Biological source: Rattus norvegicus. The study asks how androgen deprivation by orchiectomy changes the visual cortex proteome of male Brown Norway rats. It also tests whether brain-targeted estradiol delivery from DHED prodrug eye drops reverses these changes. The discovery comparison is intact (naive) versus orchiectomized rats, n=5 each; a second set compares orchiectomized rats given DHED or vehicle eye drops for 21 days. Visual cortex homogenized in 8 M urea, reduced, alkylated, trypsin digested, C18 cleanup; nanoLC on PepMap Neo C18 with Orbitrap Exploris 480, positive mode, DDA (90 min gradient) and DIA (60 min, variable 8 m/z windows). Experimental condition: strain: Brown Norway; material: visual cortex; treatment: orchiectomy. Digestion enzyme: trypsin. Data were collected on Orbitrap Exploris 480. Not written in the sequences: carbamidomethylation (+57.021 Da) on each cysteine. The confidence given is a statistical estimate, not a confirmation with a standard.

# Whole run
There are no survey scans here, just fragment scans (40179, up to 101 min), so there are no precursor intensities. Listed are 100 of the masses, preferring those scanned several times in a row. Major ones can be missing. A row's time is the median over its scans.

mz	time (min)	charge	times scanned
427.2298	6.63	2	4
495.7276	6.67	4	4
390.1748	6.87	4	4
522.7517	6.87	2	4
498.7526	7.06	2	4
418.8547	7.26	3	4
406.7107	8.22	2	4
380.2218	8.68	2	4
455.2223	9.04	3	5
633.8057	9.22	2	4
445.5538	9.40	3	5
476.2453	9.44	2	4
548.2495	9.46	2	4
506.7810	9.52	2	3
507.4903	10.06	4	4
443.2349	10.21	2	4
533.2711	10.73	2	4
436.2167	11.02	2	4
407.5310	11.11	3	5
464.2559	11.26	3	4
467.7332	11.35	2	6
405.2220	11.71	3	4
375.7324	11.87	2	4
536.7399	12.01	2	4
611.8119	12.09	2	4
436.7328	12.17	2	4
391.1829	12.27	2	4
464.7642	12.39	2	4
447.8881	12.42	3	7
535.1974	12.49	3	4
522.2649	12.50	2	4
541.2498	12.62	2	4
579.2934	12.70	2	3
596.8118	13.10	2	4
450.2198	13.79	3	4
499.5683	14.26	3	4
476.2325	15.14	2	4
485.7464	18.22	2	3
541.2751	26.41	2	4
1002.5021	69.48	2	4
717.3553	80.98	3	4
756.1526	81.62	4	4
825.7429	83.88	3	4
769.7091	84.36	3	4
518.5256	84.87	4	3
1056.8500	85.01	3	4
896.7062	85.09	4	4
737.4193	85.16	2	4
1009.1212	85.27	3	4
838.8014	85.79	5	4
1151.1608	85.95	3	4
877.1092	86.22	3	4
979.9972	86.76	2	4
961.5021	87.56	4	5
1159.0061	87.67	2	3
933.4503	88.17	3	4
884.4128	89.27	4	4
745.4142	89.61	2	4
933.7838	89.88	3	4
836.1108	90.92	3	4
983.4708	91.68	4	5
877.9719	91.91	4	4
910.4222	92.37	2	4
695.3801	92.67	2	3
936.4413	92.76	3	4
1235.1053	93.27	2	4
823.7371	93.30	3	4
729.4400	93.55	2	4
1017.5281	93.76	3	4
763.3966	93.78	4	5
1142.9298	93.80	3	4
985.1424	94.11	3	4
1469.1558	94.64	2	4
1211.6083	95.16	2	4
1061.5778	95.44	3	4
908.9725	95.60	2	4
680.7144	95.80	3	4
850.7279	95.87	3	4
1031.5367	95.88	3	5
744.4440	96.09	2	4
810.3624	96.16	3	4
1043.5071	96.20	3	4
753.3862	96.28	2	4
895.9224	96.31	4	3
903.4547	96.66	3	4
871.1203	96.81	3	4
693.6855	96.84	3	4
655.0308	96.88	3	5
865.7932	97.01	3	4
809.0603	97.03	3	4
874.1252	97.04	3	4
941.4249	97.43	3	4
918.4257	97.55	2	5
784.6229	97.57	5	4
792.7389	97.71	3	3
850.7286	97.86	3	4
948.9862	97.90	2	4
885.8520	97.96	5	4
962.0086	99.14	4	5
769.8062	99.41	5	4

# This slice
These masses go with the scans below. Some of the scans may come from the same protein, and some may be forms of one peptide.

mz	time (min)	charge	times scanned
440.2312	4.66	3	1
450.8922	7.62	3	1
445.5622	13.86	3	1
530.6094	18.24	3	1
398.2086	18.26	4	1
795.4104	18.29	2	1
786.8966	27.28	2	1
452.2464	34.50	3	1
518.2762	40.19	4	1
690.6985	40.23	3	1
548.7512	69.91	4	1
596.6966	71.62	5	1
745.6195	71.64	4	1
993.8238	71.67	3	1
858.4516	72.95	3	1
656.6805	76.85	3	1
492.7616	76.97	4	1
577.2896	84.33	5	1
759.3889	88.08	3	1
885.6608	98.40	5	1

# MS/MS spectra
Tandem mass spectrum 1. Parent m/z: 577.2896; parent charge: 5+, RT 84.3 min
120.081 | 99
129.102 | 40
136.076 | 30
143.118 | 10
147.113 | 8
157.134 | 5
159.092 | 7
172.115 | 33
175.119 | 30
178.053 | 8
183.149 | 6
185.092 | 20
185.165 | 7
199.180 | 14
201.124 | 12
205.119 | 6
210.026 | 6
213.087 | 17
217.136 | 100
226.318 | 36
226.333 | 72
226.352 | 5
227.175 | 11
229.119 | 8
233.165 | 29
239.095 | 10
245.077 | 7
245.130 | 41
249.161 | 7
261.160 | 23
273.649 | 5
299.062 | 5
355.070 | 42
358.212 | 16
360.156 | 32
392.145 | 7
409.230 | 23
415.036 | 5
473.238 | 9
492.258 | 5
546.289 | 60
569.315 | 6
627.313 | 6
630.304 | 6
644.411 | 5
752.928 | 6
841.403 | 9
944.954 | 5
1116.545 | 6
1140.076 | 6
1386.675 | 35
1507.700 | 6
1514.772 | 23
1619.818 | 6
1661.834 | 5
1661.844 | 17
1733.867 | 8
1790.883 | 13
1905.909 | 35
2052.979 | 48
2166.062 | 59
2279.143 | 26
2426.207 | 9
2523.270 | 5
Peptide: MLDPFLLFDEFKGGRPGGFPDHPHR
ID confidence: 0.99
Lower-ranked matches: none close
Peak labels:
imm. F	120.081
y1	175.119
int DP-CO	185.092
int LL-CO	199.180
int LD-CO	201.124
y3++	205.119
int DP	213.087
a2	217.136
int LL	227.175
int LD	229.119
int FL-CO	233.165
int DE	245.077
b2	245.130
int FL	261.160
y4++	273.649
int PFL	358.212
b3	360.156
int FDE	392.145
y3	409.230
int LDPF	473.238
y4	546.289
y17-NH3++	944.954
y20++	1140.076
y13	1386.675
y14	1514.772
y15	1661.844
y16	1790.883
y17	1905.909
y18	2052.979
y19	2166.062
y20	2279.143
y21	2426.207
y22	2523.270

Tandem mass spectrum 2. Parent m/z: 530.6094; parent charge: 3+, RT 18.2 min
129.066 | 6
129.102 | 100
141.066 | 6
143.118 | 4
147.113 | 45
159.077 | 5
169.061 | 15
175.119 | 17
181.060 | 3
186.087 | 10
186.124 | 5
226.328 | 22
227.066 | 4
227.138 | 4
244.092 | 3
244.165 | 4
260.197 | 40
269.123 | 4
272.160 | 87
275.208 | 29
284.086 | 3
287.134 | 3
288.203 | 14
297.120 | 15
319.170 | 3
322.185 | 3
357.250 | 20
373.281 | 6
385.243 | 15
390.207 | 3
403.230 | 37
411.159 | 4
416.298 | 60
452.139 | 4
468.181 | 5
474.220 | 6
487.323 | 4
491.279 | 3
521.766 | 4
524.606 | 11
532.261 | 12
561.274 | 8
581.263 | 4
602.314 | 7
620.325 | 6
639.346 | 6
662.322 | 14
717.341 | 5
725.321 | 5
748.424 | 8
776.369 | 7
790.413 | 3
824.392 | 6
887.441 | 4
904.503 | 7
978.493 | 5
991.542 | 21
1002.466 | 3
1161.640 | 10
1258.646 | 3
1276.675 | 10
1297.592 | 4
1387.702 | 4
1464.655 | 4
Peptide: QGQDGLSGVKETDKK
ID confidence: 0.99
Lower-ranked matches: none close
Peak labels:
y1-H2O	129.102
y1	147.113
b2-NH3	169.061
b2	186.087
y2	275.208
b3-NH3	297.120
b4-H2O	411.159
b5-H2O	468.181
int KETD	474.220
y4	491.279
parent-H2O+++	524.606
b6-H2O	581.263
y5-H2O	602.314
y5	620.325
b8-H2O	725.321
y6	748.424
b9-H2O	824.392
y8	904.503
y9	991.542
y11	1161.640
y12	1276.675
b13-H2O	1297.592
y13-NH3	1387.702

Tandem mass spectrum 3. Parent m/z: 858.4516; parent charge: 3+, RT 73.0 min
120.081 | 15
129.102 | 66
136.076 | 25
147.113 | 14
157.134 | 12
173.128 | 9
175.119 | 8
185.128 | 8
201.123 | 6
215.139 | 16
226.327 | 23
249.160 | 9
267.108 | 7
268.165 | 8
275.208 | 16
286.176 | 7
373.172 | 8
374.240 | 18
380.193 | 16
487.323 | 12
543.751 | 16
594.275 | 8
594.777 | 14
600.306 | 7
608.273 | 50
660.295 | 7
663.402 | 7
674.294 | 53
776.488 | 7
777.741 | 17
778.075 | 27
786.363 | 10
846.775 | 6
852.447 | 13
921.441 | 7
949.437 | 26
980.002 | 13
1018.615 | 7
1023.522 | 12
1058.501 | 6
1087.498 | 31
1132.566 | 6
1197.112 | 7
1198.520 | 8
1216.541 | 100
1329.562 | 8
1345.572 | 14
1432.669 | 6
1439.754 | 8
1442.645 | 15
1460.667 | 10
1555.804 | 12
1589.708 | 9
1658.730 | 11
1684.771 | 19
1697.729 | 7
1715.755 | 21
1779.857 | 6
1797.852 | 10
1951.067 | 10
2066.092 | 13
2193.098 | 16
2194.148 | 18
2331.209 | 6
Peptide: EIHQDWANREYIEIITSSIKK
ID confidence: 0.99
Lower-ranked matches: none close
Peak labels:
y1-H2O	129.102
imm. Y	136.076
y1	147.113
a2	215.139
y2	275.208
b3	380.193
y6	663.402
y7	776.488
y19+++	777.741
y19+++ 13C	778.075
parent-H2O+++	852.447
y9	1018.615
b11	1442.645
b13	1684.771
b14-H2O	1779.857
b14	1797.852
y16	1951.067
y17	2066.092
y18	2194.148
y19	2331.209

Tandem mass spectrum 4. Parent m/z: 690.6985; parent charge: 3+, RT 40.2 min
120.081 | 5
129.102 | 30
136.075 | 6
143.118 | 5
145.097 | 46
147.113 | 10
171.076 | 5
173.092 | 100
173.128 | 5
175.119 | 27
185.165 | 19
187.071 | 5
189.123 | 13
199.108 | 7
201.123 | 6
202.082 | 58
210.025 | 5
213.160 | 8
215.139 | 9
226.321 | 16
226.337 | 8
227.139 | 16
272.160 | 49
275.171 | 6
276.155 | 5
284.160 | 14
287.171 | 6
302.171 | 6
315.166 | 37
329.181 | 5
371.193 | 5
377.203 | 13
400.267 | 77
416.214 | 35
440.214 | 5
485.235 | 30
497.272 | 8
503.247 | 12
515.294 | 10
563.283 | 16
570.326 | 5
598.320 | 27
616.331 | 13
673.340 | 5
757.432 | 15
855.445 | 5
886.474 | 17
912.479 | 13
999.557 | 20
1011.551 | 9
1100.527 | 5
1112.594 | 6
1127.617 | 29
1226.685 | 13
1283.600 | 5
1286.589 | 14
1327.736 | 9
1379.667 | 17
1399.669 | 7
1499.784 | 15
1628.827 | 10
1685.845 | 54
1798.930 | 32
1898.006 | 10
Peptide: TAVLGEGDTVQLENKDPKR
ID confidence: 0.99
Lower-ranked matches: none close
Peak labels:
a2	145.097
b2	173.092
int TV-CO	173.128
y1	175.119
int VL-CO	185.165
int GE	187.071
int TV	201.123
int VL	213.160
b3	272.160
int TVQ	329.181
int QLE	371.193
y3	400.267
int QLEN	485.235
y4	515.294
y6	757.432
y7	886.474
y8	999.557
y9	1127.617
y10	1226.685
y11	1327.736
y13	1499.784
y14	1628.827
y15	1685.845
y16	1798.930
y17	1898.006

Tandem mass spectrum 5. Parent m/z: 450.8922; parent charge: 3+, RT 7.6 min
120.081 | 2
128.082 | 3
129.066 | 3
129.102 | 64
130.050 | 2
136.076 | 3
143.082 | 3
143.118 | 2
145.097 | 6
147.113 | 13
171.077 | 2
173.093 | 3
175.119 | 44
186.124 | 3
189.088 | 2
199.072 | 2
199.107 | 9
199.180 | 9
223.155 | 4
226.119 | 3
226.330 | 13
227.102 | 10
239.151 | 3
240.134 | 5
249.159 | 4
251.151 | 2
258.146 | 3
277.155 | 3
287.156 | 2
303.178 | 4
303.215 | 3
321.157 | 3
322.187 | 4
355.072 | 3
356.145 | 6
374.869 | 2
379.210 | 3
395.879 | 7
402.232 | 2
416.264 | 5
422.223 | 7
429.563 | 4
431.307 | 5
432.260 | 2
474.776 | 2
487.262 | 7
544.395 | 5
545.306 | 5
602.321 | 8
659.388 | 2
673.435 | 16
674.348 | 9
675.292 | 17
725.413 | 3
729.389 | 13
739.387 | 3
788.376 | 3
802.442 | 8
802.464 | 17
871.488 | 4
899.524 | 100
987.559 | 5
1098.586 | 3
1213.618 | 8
Peptide: M[Oxidation]SEGKKEELQR
ID confidence: 0.99
Lower-ranked matches: none close
Peak labels:
b2-CH4SO	171.077
y1	175.119
y2	303.178
y3	416.264
parent-CH4SO+++	429.563
y4	545.306
y10++	602.321
y5	674.348
y6	802.442
y8	987.559
y9-H2O	1098.586

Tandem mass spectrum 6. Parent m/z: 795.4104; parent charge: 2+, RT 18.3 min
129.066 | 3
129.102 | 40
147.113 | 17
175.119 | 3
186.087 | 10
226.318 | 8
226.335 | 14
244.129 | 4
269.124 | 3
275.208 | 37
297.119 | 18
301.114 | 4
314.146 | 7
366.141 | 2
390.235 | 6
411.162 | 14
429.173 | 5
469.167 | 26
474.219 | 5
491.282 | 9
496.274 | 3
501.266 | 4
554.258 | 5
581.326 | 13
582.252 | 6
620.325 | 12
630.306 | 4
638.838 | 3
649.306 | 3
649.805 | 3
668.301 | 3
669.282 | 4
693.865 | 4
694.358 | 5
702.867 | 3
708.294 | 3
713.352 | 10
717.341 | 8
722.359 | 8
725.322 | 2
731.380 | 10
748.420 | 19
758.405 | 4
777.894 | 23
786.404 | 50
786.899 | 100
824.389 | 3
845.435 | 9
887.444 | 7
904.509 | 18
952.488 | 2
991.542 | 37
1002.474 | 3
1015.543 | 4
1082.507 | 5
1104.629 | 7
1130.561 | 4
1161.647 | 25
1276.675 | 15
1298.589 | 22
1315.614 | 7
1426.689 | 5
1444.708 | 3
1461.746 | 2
Same neutral mass as scan 2, in a different charge state and at about the same time. Recurring here: that scan's y2, y4, y5, y6, y8, y9, y11 and y12.
Peptide: QGQDGLSGVKETDKK
ID confidence: 0.99
Lower-ranked matches: none close
Peak labels:
y1-H2O	129.102
y1	147.113
b2	186.087
int DK	244.129
y2	275.208
b3-NH3	297.119
int GQD	301.114
b3	314.146
y3	390.235
b4-H2O	411.162
b4	429.173
b5-NH3	469.167
int KETD	474.219
y4	491.282
y9++	496.274
y11++	581.326
b6-NH3	582.252
y5	620.325
y12++	638.838
b13-H2O++	649.306
b13-H2O++ 13C	649.805
b7-H2O	668.301
b7-NH3	669.282
y13-H2O++	693.865
y13-NH3++	694.358
y13++	702.867
b14-H2O++	713.352
b14++	722.359
b8-H2O	725.322
y14++	731.380
y6	748.420
parent-H2O++	786.404
parent-NH3++	786.899
b9-H2O	824.389
y8	904.509
b10-H2O	952.488
y9	991.542
b11-NH3	1082.507
y10	1104.629
y11	1161.647
y12	1276.675
b13-NH3	1298.589
b13	1315.614
b14-NH3	1426.689
y14	1461.746

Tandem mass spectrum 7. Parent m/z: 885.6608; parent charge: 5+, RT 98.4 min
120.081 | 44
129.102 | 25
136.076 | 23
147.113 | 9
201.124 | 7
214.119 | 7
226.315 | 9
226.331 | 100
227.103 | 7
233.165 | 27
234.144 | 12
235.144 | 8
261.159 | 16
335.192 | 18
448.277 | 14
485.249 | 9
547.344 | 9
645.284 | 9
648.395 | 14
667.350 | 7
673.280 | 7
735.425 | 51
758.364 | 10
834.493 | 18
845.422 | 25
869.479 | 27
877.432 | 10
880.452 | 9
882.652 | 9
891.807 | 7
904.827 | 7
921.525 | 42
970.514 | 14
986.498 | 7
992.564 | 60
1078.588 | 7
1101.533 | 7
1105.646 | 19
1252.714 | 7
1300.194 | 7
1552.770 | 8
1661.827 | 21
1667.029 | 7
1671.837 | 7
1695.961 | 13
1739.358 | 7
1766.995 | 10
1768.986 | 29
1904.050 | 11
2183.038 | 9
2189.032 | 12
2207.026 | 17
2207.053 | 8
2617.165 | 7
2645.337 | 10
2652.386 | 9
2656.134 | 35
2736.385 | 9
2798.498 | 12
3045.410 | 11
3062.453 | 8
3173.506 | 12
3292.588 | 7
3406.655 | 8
Peptide: VYGSFLVNPESGYNVSLLYDLENLPASKDSIVHQAGMLKR
ID confidence: 0.60
Lower-ranked matches: none close
Peak labels:
imm. F	120.081
imm. Y	136.076
a2	235.144
y4	547.344
b6	667.350
y16++	869.479
b8	880.452
y25	2798.498
Likely co-fragmented peptide: FLSHCLLVTLACHHPGDFTPAM[Oxidation]HASLDKFLASVSTVLTSK (5+), giving y1 147.113, y2 234.144, b2 261.159, y3 335.192, y4 448.277, b4 485.249, b5 645.284, y6 648.395, y7 735.425, b6 758.364, y8 834.493, y9 921.525, y10 992.564, y11 1105.646, y12 1252.714, y16 1695.961, y17 1766.995, y18 1904.050, b19 2207.053, b27 3045.410, b28 3173.506

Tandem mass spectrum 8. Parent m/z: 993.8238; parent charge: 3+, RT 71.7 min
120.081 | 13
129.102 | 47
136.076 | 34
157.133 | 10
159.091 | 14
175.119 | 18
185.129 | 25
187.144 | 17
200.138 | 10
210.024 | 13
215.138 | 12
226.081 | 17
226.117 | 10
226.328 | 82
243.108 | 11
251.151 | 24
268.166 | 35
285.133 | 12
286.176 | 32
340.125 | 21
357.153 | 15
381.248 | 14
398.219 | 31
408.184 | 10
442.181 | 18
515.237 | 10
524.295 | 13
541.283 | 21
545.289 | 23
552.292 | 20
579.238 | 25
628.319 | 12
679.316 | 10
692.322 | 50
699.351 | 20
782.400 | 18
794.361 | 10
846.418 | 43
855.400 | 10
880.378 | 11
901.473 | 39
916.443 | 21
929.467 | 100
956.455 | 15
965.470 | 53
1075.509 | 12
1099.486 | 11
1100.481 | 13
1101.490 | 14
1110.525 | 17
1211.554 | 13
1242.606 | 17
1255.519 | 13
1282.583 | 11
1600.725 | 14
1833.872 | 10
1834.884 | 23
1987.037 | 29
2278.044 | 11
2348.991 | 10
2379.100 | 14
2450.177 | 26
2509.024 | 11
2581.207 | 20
Peptide: LATLMATEEGKPHFELTSGSSVFHFDK
ID confidence: 0.90
Lower-ranked matches: none close
Peak labels:
imm. F	120.081
y1-H2O	129.102
a2	157.133
b2	185.129
b3-H2O	268.166
b3	286.176
b4-H2O	381.248
y10	1110.525
y11	1211.554
y23-NH3++	1282.583
y16	1834.884
y20	2278.044
y21	2379.100
y22	2450.177
y23	2581.207

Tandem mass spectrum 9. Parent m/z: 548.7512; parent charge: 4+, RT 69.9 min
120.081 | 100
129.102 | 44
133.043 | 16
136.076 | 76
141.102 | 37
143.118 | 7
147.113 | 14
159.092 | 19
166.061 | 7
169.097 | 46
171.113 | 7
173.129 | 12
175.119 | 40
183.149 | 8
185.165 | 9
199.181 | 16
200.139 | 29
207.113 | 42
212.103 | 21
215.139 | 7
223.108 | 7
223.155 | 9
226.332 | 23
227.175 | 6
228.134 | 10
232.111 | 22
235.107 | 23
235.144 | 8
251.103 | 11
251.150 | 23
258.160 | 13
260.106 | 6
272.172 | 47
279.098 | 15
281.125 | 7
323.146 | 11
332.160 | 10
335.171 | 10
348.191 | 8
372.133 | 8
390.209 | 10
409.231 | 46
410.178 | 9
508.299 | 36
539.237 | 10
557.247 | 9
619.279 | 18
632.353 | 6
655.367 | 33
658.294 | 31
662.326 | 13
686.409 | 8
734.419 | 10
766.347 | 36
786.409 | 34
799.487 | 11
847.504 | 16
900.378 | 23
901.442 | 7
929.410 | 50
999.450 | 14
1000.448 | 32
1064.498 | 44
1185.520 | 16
Peptide: ANHSFTPNCVYDMFVHPR
ID confidence: 0.99
Lower-ranked matches: none close
Peak labels:
imm. F	120.081
imm. C(cam)	133.043
imm. Y	136.076
y1	175.119
int SF-CO	207.113
int PN	212.103
int CV-CO	232.111
int SF	235.107
int YD-CO	251.103
int CV	260.106
y2	272.172
int YD	279.098
b3	323.146
int PNC	372.133
y3	409.231
b4	410.178
y4	508.299
b5-H2O	539.237
b5	557.247
y5	655.367
b6	658.294
y6	786.409
y7	901.442
y8	1064.498

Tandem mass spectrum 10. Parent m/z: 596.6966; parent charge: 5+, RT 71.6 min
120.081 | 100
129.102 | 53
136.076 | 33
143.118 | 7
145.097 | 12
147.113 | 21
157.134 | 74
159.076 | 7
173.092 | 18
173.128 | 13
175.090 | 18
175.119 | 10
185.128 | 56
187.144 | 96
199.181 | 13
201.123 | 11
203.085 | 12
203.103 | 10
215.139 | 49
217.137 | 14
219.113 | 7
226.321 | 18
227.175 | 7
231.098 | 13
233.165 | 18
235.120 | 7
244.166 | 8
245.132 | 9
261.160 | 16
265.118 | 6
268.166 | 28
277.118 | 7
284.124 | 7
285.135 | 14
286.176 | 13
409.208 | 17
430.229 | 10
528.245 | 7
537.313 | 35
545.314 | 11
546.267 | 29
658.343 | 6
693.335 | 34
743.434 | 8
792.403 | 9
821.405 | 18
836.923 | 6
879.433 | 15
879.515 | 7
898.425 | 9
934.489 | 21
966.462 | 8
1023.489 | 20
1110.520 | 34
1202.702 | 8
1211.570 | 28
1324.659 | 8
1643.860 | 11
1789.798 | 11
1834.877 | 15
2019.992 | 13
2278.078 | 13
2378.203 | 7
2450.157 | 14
Same neutral mass as scan 8, at another charge and at about the same time. Shared peaks include scan 8's b2, b3, y10, y11, y16, y20 and y22.
Peptide: LATLMATEEGKPHFELTSGSSVFHFDK
ID confidence: 0.99
Lower-ranked matches: none close
Peak labels:
imm. F	120.081
y1-H2O	129.102
int AT-CO	145.097
y1	147.113
a2	157.134
int AT	173.092
int MA-CO	175.090
b2	185.128
int TL-CO	187.144
int MA	203.085
int TE-CO	203.103
int TL	215.139
int LM-CO	217.137
int TE	231.098
int PH	235.120
int LM	245.132
b3-H2O	268.166
int FE	277.118
int HF	285.135
b3	286.176
y3	409.208
y4	546.267
y5	693.335
y6	792.403
y7	879.433
y8	966.462
y9	1023.489
y10	1110.520
y11	1211.570
y12	1324.659
y16	1834.877
y18	2019.992
y20	2278.078
y22	2450.157

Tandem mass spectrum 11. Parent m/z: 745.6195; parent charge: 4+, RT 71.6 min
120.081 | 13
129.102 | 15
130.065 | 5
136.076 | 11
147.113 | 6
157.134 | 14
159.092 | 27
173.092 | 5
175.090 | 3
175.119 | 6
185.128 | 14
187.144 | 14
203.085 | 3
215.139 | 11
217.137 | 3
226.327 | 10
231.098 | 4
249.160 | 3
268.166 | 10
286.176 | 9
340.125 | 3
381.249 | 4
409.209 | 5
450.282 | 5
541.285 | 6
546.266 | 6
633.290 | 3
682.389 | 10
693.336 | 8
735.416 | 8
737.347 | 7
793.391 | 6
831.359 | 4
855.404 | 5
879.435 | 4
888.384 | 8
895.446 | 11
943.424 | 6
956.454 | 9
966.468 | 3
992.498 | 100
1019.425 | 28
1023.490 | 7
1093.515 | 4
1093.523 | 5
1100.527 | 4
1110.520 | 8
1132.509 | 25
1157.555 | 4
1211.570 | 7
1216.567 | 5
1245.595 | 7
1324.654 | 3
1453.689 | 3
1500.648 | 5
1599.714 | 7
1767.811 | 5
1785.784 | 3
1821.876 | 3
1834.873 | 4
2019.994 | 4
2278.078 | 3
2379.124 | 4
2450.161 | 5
Same neutral mass as scan 8, at another charge and at about the same time. Recurring here: scan 8's b2, b3, y10, y11, y16, y20, y21 and y22.
Peptide: LATLMATEEGKPHFELTSGSSVFHFDK
ID confidence: 0.99
Lower-ranked matches: none close
Peak labels:
imm. F	120.081
y1-H2O	129.102
y1	147.113
a2	157.134
b2	185.128
b3-H2O	268.166
b3	286.176
b4-H2O	381.249
y3	409.209
y4	546.266
y5	693.336
y7	879.435
y8	966.468
y9	1023.490
y10	1110.520
y11	1211.570
y12	1324.654
y13	1453.689
y16	1834.873
y18	2019.994
y20	2278.078
y21	2379.124
y22	2450.161
Likely co-fragmented peptide: QNNICFDNWWVDEYHTQADHSAAR (4+), giving y1 175.119, y5 541.285, y8 855.404, y9 956.454, y10 1093.515, y13 1500.648, y14 1599.714, y15 1785.784

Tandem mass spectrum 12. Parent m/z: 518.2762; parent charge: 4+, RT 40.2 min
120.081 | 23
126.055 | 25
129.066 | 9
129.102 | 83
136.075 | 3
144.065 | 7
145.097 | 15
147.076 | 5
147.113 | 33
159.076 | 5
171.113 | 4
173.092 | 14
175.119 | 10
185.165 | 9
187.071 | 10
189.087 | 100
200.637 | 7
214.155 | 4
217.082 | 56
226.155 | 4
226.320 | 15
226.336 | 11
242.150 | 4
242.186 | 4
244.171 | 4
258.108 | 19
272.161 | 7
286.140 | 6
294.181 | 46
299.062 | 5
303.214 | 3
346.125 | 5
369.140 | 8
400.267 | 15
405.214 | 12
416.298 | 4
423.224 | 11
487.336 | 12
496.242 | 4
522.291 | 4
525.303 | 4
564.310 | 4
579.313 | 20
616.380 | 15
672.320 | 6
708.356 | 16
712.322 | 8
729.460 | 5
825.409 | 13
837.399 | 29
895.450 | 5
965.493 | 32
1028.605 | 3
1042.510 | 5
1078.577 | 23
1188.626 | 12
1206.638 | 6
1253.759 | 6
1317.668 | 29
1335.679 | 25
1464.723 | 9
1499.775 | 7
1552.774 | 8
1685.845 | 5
The same neutral mass as scan 4, in a different charge state and at about the same time. The peaks in common include that scan's b2, b3, y1, y3, y13 and y15.
Peptide: TAVLGEGDTVQLENKDPKR
ID confidence: 0.90
Lower-ranked matches: none close
Peak labels:
a2	145.097
b2	173.092
y1	175.119
y3++	200.637
b3	272.161
y2	303.214
y3	400.267
y9++	564.310
y13	1499.775
y15	1685.845
Likely co-fragmented peptide: SEEQLKEEGVEFK (3+), giving y1 147.113, b2 217.082, y2 294.181, b3 346.125, y3 423.224, y4 522.291, y5 579.313, y6 708.356, y7 837.399, y8 965.493, y9 1078.577, y10 1206.638, y11 1335.679, y12 1464.723

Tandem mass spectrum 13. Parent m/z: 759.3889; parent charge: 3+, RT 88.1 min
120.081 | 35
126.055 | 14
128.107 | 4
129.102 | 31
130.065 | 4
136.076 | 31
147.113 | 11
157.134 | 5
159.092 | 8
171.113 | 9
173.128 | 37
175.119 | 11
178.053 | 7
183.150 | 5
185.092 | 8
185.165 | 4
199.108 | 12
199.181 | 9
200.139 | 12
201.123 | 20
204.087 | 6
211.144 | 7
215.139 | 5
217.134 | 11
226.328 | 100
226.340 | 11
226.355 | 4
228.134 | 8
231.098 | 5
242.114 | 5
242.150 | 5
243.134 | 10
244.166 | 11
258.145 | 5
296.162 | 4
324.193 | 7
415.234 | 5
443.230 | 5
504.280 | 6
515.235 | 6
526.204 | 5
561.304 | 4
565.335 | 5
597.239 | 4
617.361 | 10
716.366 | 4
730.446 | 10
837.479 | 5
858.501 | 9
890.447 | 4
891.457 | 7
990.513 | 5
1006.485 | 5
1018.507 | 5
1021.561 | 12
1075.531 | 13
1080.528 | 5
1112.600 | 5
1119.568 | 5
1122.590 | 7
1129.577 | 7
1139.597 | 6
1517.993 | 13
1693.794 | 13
Peptide: QVLEIPSGEGFLDMIDKEQK
ID confidence: 0.90
Lower-ranked matches: none close
Peak labels:
imm. F	120.081
y1-H2O	129.102
y1	147.113
a2	200.139
b2	228.134
y2-NH3	258.145
b3-NH3	324.193
b5-H2O	565.335
y7	891.457
y8	1006.485
y9	1119.568
y15	1693.794
Likely co-fragmented peptide: LLERPLDSQSIYQLIEISR (3+), giving y1 175.119, y5 617.361, y6 730.446, b7 837.479, y7 858.501, y8 1021.561, b10 1139.597

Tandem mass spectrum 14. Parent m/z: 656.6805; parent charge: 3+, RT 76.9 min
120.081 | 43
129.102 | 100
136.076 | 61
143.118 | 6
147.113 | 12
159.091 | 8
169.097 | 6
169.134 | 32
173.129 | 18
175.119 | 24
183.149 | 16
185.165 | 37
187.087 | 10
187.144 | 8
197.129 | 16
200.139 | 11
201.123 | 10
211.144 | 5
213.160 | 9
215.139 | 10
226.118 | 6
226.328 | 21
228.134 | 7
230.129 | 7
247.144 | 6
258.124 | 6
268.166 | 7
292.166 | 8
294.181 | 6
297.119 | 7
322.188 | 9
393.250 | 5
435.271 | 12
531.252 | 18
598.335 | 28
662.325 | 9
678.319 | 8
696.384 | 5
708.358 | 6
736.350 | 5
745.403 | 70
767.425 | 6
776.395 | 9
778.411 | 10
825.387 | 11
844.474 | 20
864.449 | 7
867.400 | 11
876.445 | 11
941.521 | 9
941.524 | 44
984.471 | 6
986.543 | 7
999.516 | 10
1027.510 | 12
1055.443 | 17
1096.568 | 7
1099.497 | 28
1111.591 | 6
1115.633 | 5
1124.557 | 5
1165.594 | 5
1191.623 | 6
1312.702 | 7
Peptide: YKLDKESYPVFYLFR
ID confidence: 0.98
Lower-ranked matches: none close
Peak labels:
imm. F	120.081
imm. Y	136.076
y1	175.119
b2	292.166
y2	322.188
y3	435.271
y4	598.335
y5	745.403
y6	844.474
b7	864.449
y7	941.524
a8	999.516
b8	1027.510
a9	1096.568
b9	1124.557
y9	1191.623

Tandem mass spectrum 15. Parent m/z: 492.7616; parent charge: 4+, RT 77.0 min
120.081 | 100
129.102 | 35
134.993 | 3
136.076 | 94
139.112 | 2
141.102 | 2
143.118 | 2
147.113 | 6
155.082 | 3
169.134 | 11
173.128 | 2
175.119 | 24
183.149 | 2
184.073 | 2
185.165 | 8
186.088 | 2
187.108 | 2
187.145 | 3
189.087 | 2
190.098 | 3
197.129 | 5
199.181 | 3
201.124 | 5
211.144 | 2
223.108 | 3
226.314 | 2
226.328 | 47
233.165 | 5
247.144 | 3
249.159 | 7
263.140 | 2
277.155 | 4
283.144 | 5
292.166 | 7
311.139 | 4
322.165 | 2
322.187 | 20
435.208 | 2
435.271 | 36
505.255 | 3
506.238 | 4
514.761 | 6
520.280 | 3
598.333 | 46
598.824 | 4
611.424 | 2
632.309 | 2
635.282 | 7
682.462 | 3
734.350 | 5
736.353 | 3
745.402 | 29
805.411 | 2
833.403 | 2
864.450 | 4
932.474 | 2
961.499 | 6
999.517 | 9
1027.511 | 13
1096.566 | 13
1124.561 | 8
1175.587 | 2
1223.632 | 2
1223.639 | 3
The same neutral mass as scan 14, at another charge and at about the same time. Shared peaks include that scan's b7, b8, b9, y1, y2, y3, y4 and y5.
Peptide: YKLDKESYPVFYLFR
ID confidence: 0.99
Lower-ranked matches: none close
Peak labels:
imm. F	120.081
imm. Y	136.076
int PV-CO	169.134
y1	175.119
int PV	197.129
int VF	247.144
int YL-CO	249.159
int YL	277.155
int FY-CO	283.144
b2	292.166
int FY	311.139
y2	322.187
y3	435.271
b8-H2O++	505.255
b4	520.280
y4	598.333
y5	745.402
b7	864.450
a8	999.517
b8	1027.511
a9	1096.566
b9	1124.561
b10	1223.632

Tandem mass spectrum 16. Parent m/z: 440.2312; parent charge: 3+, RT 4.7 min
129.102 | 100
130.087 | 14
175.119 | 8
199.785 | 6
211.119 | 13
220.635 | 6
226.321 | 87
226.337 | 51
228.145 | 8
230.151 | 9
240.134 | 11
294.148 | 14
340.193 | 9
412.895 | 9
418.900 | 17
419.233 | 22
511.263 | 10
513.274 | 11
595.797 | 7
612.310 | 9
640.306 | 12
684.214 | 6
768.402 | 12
Peptide: ARPDAEKKEM[Oxidation]K
ID confidence: 0.99
Lower-ranked matches: none close
Peak labels:
y1-H2O	129.102
y1-NH3	130.087
b2-NH3	211.119
b2	228.145
y2-CH4SO	230.151
y2	294.148
y5++	340.193
parent-CH4SO+++	418.900
parent-CH4SO+++ 13C	419.233
b5	511.263
b9++	513.274
a6	612.310
b6	640.306
b7	768.402

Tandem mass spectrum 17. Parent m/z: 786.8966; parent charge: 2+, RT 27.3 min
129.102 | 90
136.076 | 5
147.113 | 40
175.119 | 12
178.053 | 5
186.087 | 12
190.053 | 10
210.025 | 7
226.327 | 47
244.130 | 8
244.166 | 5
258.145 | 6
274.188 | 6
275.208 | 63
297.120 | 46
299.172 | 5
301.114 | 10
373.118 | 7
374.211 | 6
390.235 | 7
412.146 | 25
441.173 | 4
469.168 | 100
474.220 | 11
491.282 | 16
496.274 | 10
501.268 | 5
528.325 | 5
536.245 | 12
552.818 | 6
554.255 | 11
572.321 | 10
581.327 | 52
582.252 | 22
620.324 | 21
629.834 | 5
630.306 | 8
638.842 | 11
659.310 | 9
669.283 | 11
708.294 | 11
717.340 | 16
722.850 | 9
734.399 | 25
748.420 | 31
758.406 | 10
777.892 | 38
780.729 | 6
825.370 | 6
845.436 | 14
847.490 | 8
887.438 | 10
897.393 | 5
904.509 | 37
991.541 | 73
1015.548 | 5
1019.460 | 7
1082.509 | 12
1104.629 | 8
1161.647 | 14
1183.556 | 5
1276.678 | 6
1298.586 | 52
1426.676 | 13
Against scan 6, the neutral mass is about 17.03 Da lighter. Shared peaks include that scan's y8, y9, y9++, y10, y11, y11++, y12 and y12++. Moved by the same mass: that scan's b3 to 297.120, b4 to 412.146, b13 to 1298.586.
Peptide: [Gln->pyro-Glu]-QGQDGLSGVKETDKK
ID confidence: 0.99
Lower-ranked matches: none close
Peak labels:
y1-H2O	129.102
y1	147.113
int GQ	186.087
int DK	244.130
int KE	258.145
y2	275.208
b3	297.120
int GQD	301.114
y3	390.235
b4	412.146
a5	441.173
b5	469.168
int KETD	474.220
y4	491.282
y9++	496.274
y10++	552.818
a6	554.255
y11-H2O++	572.321
y11++	581.327
b6	582.252
y5	620.324
y12-H2O++	629.834
y12++	638.842
b7	669.283
b8-H2O	708.294
y6	748.420
parent-H2O++	777.892
b9	825.370
y7	847.490
y8	904.509
y9	991.541
b11	1082.509
y10	1104.629
y11	1161.647
b12	1183.556
y12	1276.678
b13	1298.586
b14	1426.676

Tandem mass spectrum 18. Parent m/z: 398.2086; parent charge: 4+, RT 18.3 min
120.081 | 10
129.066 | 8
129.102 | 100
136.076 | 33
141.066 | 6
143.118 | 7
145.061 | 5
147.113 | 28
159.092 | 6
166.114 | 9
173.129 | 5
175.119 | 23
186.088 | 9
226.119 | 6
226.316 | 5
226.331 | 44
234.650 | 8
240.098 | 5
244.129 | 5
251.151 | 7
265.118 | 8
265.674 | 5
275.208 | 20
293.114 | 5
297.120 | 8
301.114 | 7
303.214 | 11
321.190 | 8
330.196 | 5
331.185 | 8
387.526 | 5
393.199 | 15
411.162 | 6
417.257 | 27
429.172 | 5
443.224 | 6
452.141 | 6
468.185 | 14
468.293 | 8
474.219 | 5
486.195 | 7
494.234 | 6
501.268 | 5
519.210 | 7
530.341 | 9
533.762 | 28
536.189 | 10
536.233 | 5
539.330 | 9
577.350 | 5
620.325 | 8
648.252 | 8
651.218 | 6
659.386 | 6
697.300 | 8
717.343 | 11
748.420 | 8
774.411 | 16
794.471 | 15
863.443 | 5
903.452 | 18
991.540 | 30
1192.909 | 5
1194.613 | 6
The same neutral mass as scan 6, at another charge and at about the same time. Shared peaks include scan 6's b2, b4, y1, y2, y5, y6 and y9.
Peptide: QGQDGLSGVKETDKK
ID confidence: 0.99
Lower-ranked matches: none close
Peak labels:
y1-H2O	129.102
y1	147.113
b2	186.088
int SGV-H2O	226.119
int SGV	244.129
y2	275.208
b3-NH3	297.120
int GQD	301.114
y9+++	331.185
b4-H2O	411.162
b4	429.172
b5-H2O	468.185
int KETD	474.219
b5	486.195
y5	620.325
y6	748.420
y9	991.540
Likely co-fragmented peptide: KYEDEINKR (3+), giving y1 175.119, y2 303.214, y3 417.257, y4 530.341, b4 536.233, y5 659.386, y6 774.411, y7 903.452

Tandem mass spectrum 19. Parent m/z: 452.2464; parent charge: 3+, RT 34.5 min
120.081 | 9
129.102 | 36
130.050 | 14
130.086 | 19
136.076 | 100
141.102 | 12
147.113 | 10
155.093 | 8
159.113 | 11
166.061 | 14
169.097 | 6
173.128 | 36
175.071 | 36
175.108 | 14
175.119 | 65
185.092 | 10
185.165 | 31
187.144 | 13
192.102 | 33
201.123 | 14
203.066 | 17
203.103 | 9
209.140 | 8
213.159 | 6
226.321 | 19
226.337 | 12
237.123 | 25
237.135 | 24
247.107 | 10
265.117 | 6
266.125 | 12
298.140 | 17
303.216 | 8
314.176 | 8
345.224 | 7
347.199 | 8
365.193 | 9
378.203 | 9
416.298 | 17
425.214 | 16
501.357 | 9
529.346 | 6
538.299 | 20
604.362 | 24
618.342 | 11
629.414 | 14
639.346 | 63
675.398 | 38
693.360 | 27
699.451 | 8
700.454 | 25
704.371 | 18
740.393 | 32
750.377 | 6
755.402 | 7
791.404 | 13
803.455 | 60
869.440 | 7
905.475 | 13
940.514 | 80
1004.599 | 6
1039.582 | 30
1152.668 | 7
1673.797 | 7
Peptide: DSIVHQAGMLKR
ID confidence: 0.99
Lower-ranked matches: none close
Peak labels:
a2	175.071
y1	175.119
b2	203.066
b3-H2O	298.140
y2	303.216
y9+++	347.199
int VHQ	365.193
y3	416.298
y5	604.362
y6	675.398
y7	803.455
y8	940.514
y9	1039.582
y10	1152.668
Likely co-fragmented peptide: YTTLSYR (2+), giving b2 265.117, y3 425.214, y4 538.299, y5 639.346, y6 740.393

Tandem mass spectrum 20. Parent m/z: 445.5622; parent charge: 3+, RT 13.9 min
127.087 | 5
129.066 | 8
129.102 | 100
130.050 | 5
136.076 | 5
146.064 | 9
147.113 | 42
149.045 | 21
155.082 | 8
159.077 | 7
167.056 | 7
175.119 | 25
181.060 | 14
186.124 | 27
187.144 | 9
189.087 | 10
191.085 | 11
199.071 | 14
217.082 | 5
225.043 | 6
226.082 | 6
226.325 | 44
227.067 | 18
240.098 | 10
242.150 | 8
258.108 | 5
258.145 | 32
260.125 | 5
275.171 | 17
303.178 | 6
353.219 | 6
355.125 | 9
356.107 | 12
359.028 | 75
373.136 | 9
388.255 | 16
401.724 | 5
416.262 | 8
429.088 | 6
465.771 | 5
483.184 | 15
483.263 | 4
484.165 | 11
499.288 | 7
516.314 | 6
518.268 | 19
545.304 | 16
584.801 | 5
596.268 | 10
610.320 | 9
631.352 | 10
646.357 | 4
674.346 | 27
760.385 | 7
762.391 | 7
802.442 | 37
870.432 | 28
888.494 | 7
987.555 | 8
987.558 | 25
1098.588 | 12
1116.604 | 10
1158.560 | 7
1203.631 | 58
Against scan 5, this peptide measures about 15.99 Da lighter. Shared peaks include scan 5's y1, y2, y3, y4, y5, y6 and y8.
Peptide: MSEGKKEELQR
ID confidence: 0.99
Lower-ranked matches: none close
Peak labels:
y1	175.119
a2	191.085
y2	303.178
y6++	401.724
y3	416.262
y7++	465.771
y4	545.304
y5	674.346
y6	802.442
y8	987.558
y9-H2O	1098.588
y9	1116.604
y10	1203.631

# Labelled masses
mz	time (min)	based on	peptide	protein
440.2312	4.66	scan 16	ARPDAEKKEM[Oxidation]K	Arpc2
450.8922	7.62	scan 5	M[Oxidation]SEGKKEELQR	Erp29
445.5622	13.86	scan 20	MSEGKKEELQR	Erp29
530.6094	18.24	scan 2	QGQDGLSGVKETDKK	Erp29
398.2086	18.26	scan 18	QGQDGLSGVKETDKK	Erp29
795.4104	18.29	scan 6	QGQDGLSGVKETDKK	Erp29
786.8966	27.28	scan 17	[Gln->pyro-Glu]-QGQDGLSGVKETDKK	Erp29
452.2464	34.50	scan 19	DSIVHQAGMLKR	Arpc2
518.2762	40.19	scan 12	TAVLGEGDTVQLENKDPKR	Pir
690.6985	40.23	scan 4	TAVLGEGDTVQLENKDPKR	Pir
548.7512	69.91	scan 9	ANHSFTPNCVYDMFVHPR	Setd7
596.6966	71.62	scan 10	LATLMATEEGKPHFELTSGSSVFHFDK	Setd7
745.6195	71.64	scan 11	LATLMATEEGKPHFELTSGSSVFHFDK	Setd7
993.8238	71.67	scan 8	LATLMATEEGKPHFELTSGSSVFHFDK	Setd7
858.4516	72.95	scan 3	EIHQDWANREYIEIITSSIKK	Brk1
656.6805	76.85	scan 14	YKLDKESYPVFYLFR	Erp29
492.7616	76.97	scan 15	YKLDKESYPVFYLFR	Erp29
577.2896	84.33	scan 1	MLDPFLLFDEFKGGRPGGFPDHPHR	Pir
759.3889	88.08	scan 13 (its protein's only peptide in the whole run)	QVLEIPSGEGFLDMIDKEQK	Pdcl (rests on one peptide)
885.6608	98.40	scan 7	VYGSFLVNPESGYNVSLLYDLENLPASKDSIVHQAGMLKR (uncertain)	Arpc2, if the peptide is right

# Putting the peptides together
- Scans 1, 4 and 12: 2 peptides of Pirin (Pir, Q5M827). These scans cover residues 35-59 and 217-235 of its 291 residues.
- Scans 2, 5, 6, 14, 15, 17, 18 and 20: 3 peptides of Endoplasmic reticulum resident protein 29 (Erp29, P52555). These scans cover residues 108-122, 183-197 and 232-242 of its 260 residues.
- Scans 8, 9, 10 and 11: 2 peptides of Histone-lysine N-methyltransferase SETD7 (Setd7, A0A8I6A0F7). These scans cover residues 170-196 and 296-313 of its 367 residues.
- Scans 16 and 19: 2 peptides of Actin-related protein 2/3 complex subunit 2 (Arpc2, P85970). These scans cover residues 107-118 and 280-290 of its 300 residues. Scan 7 may belong here too.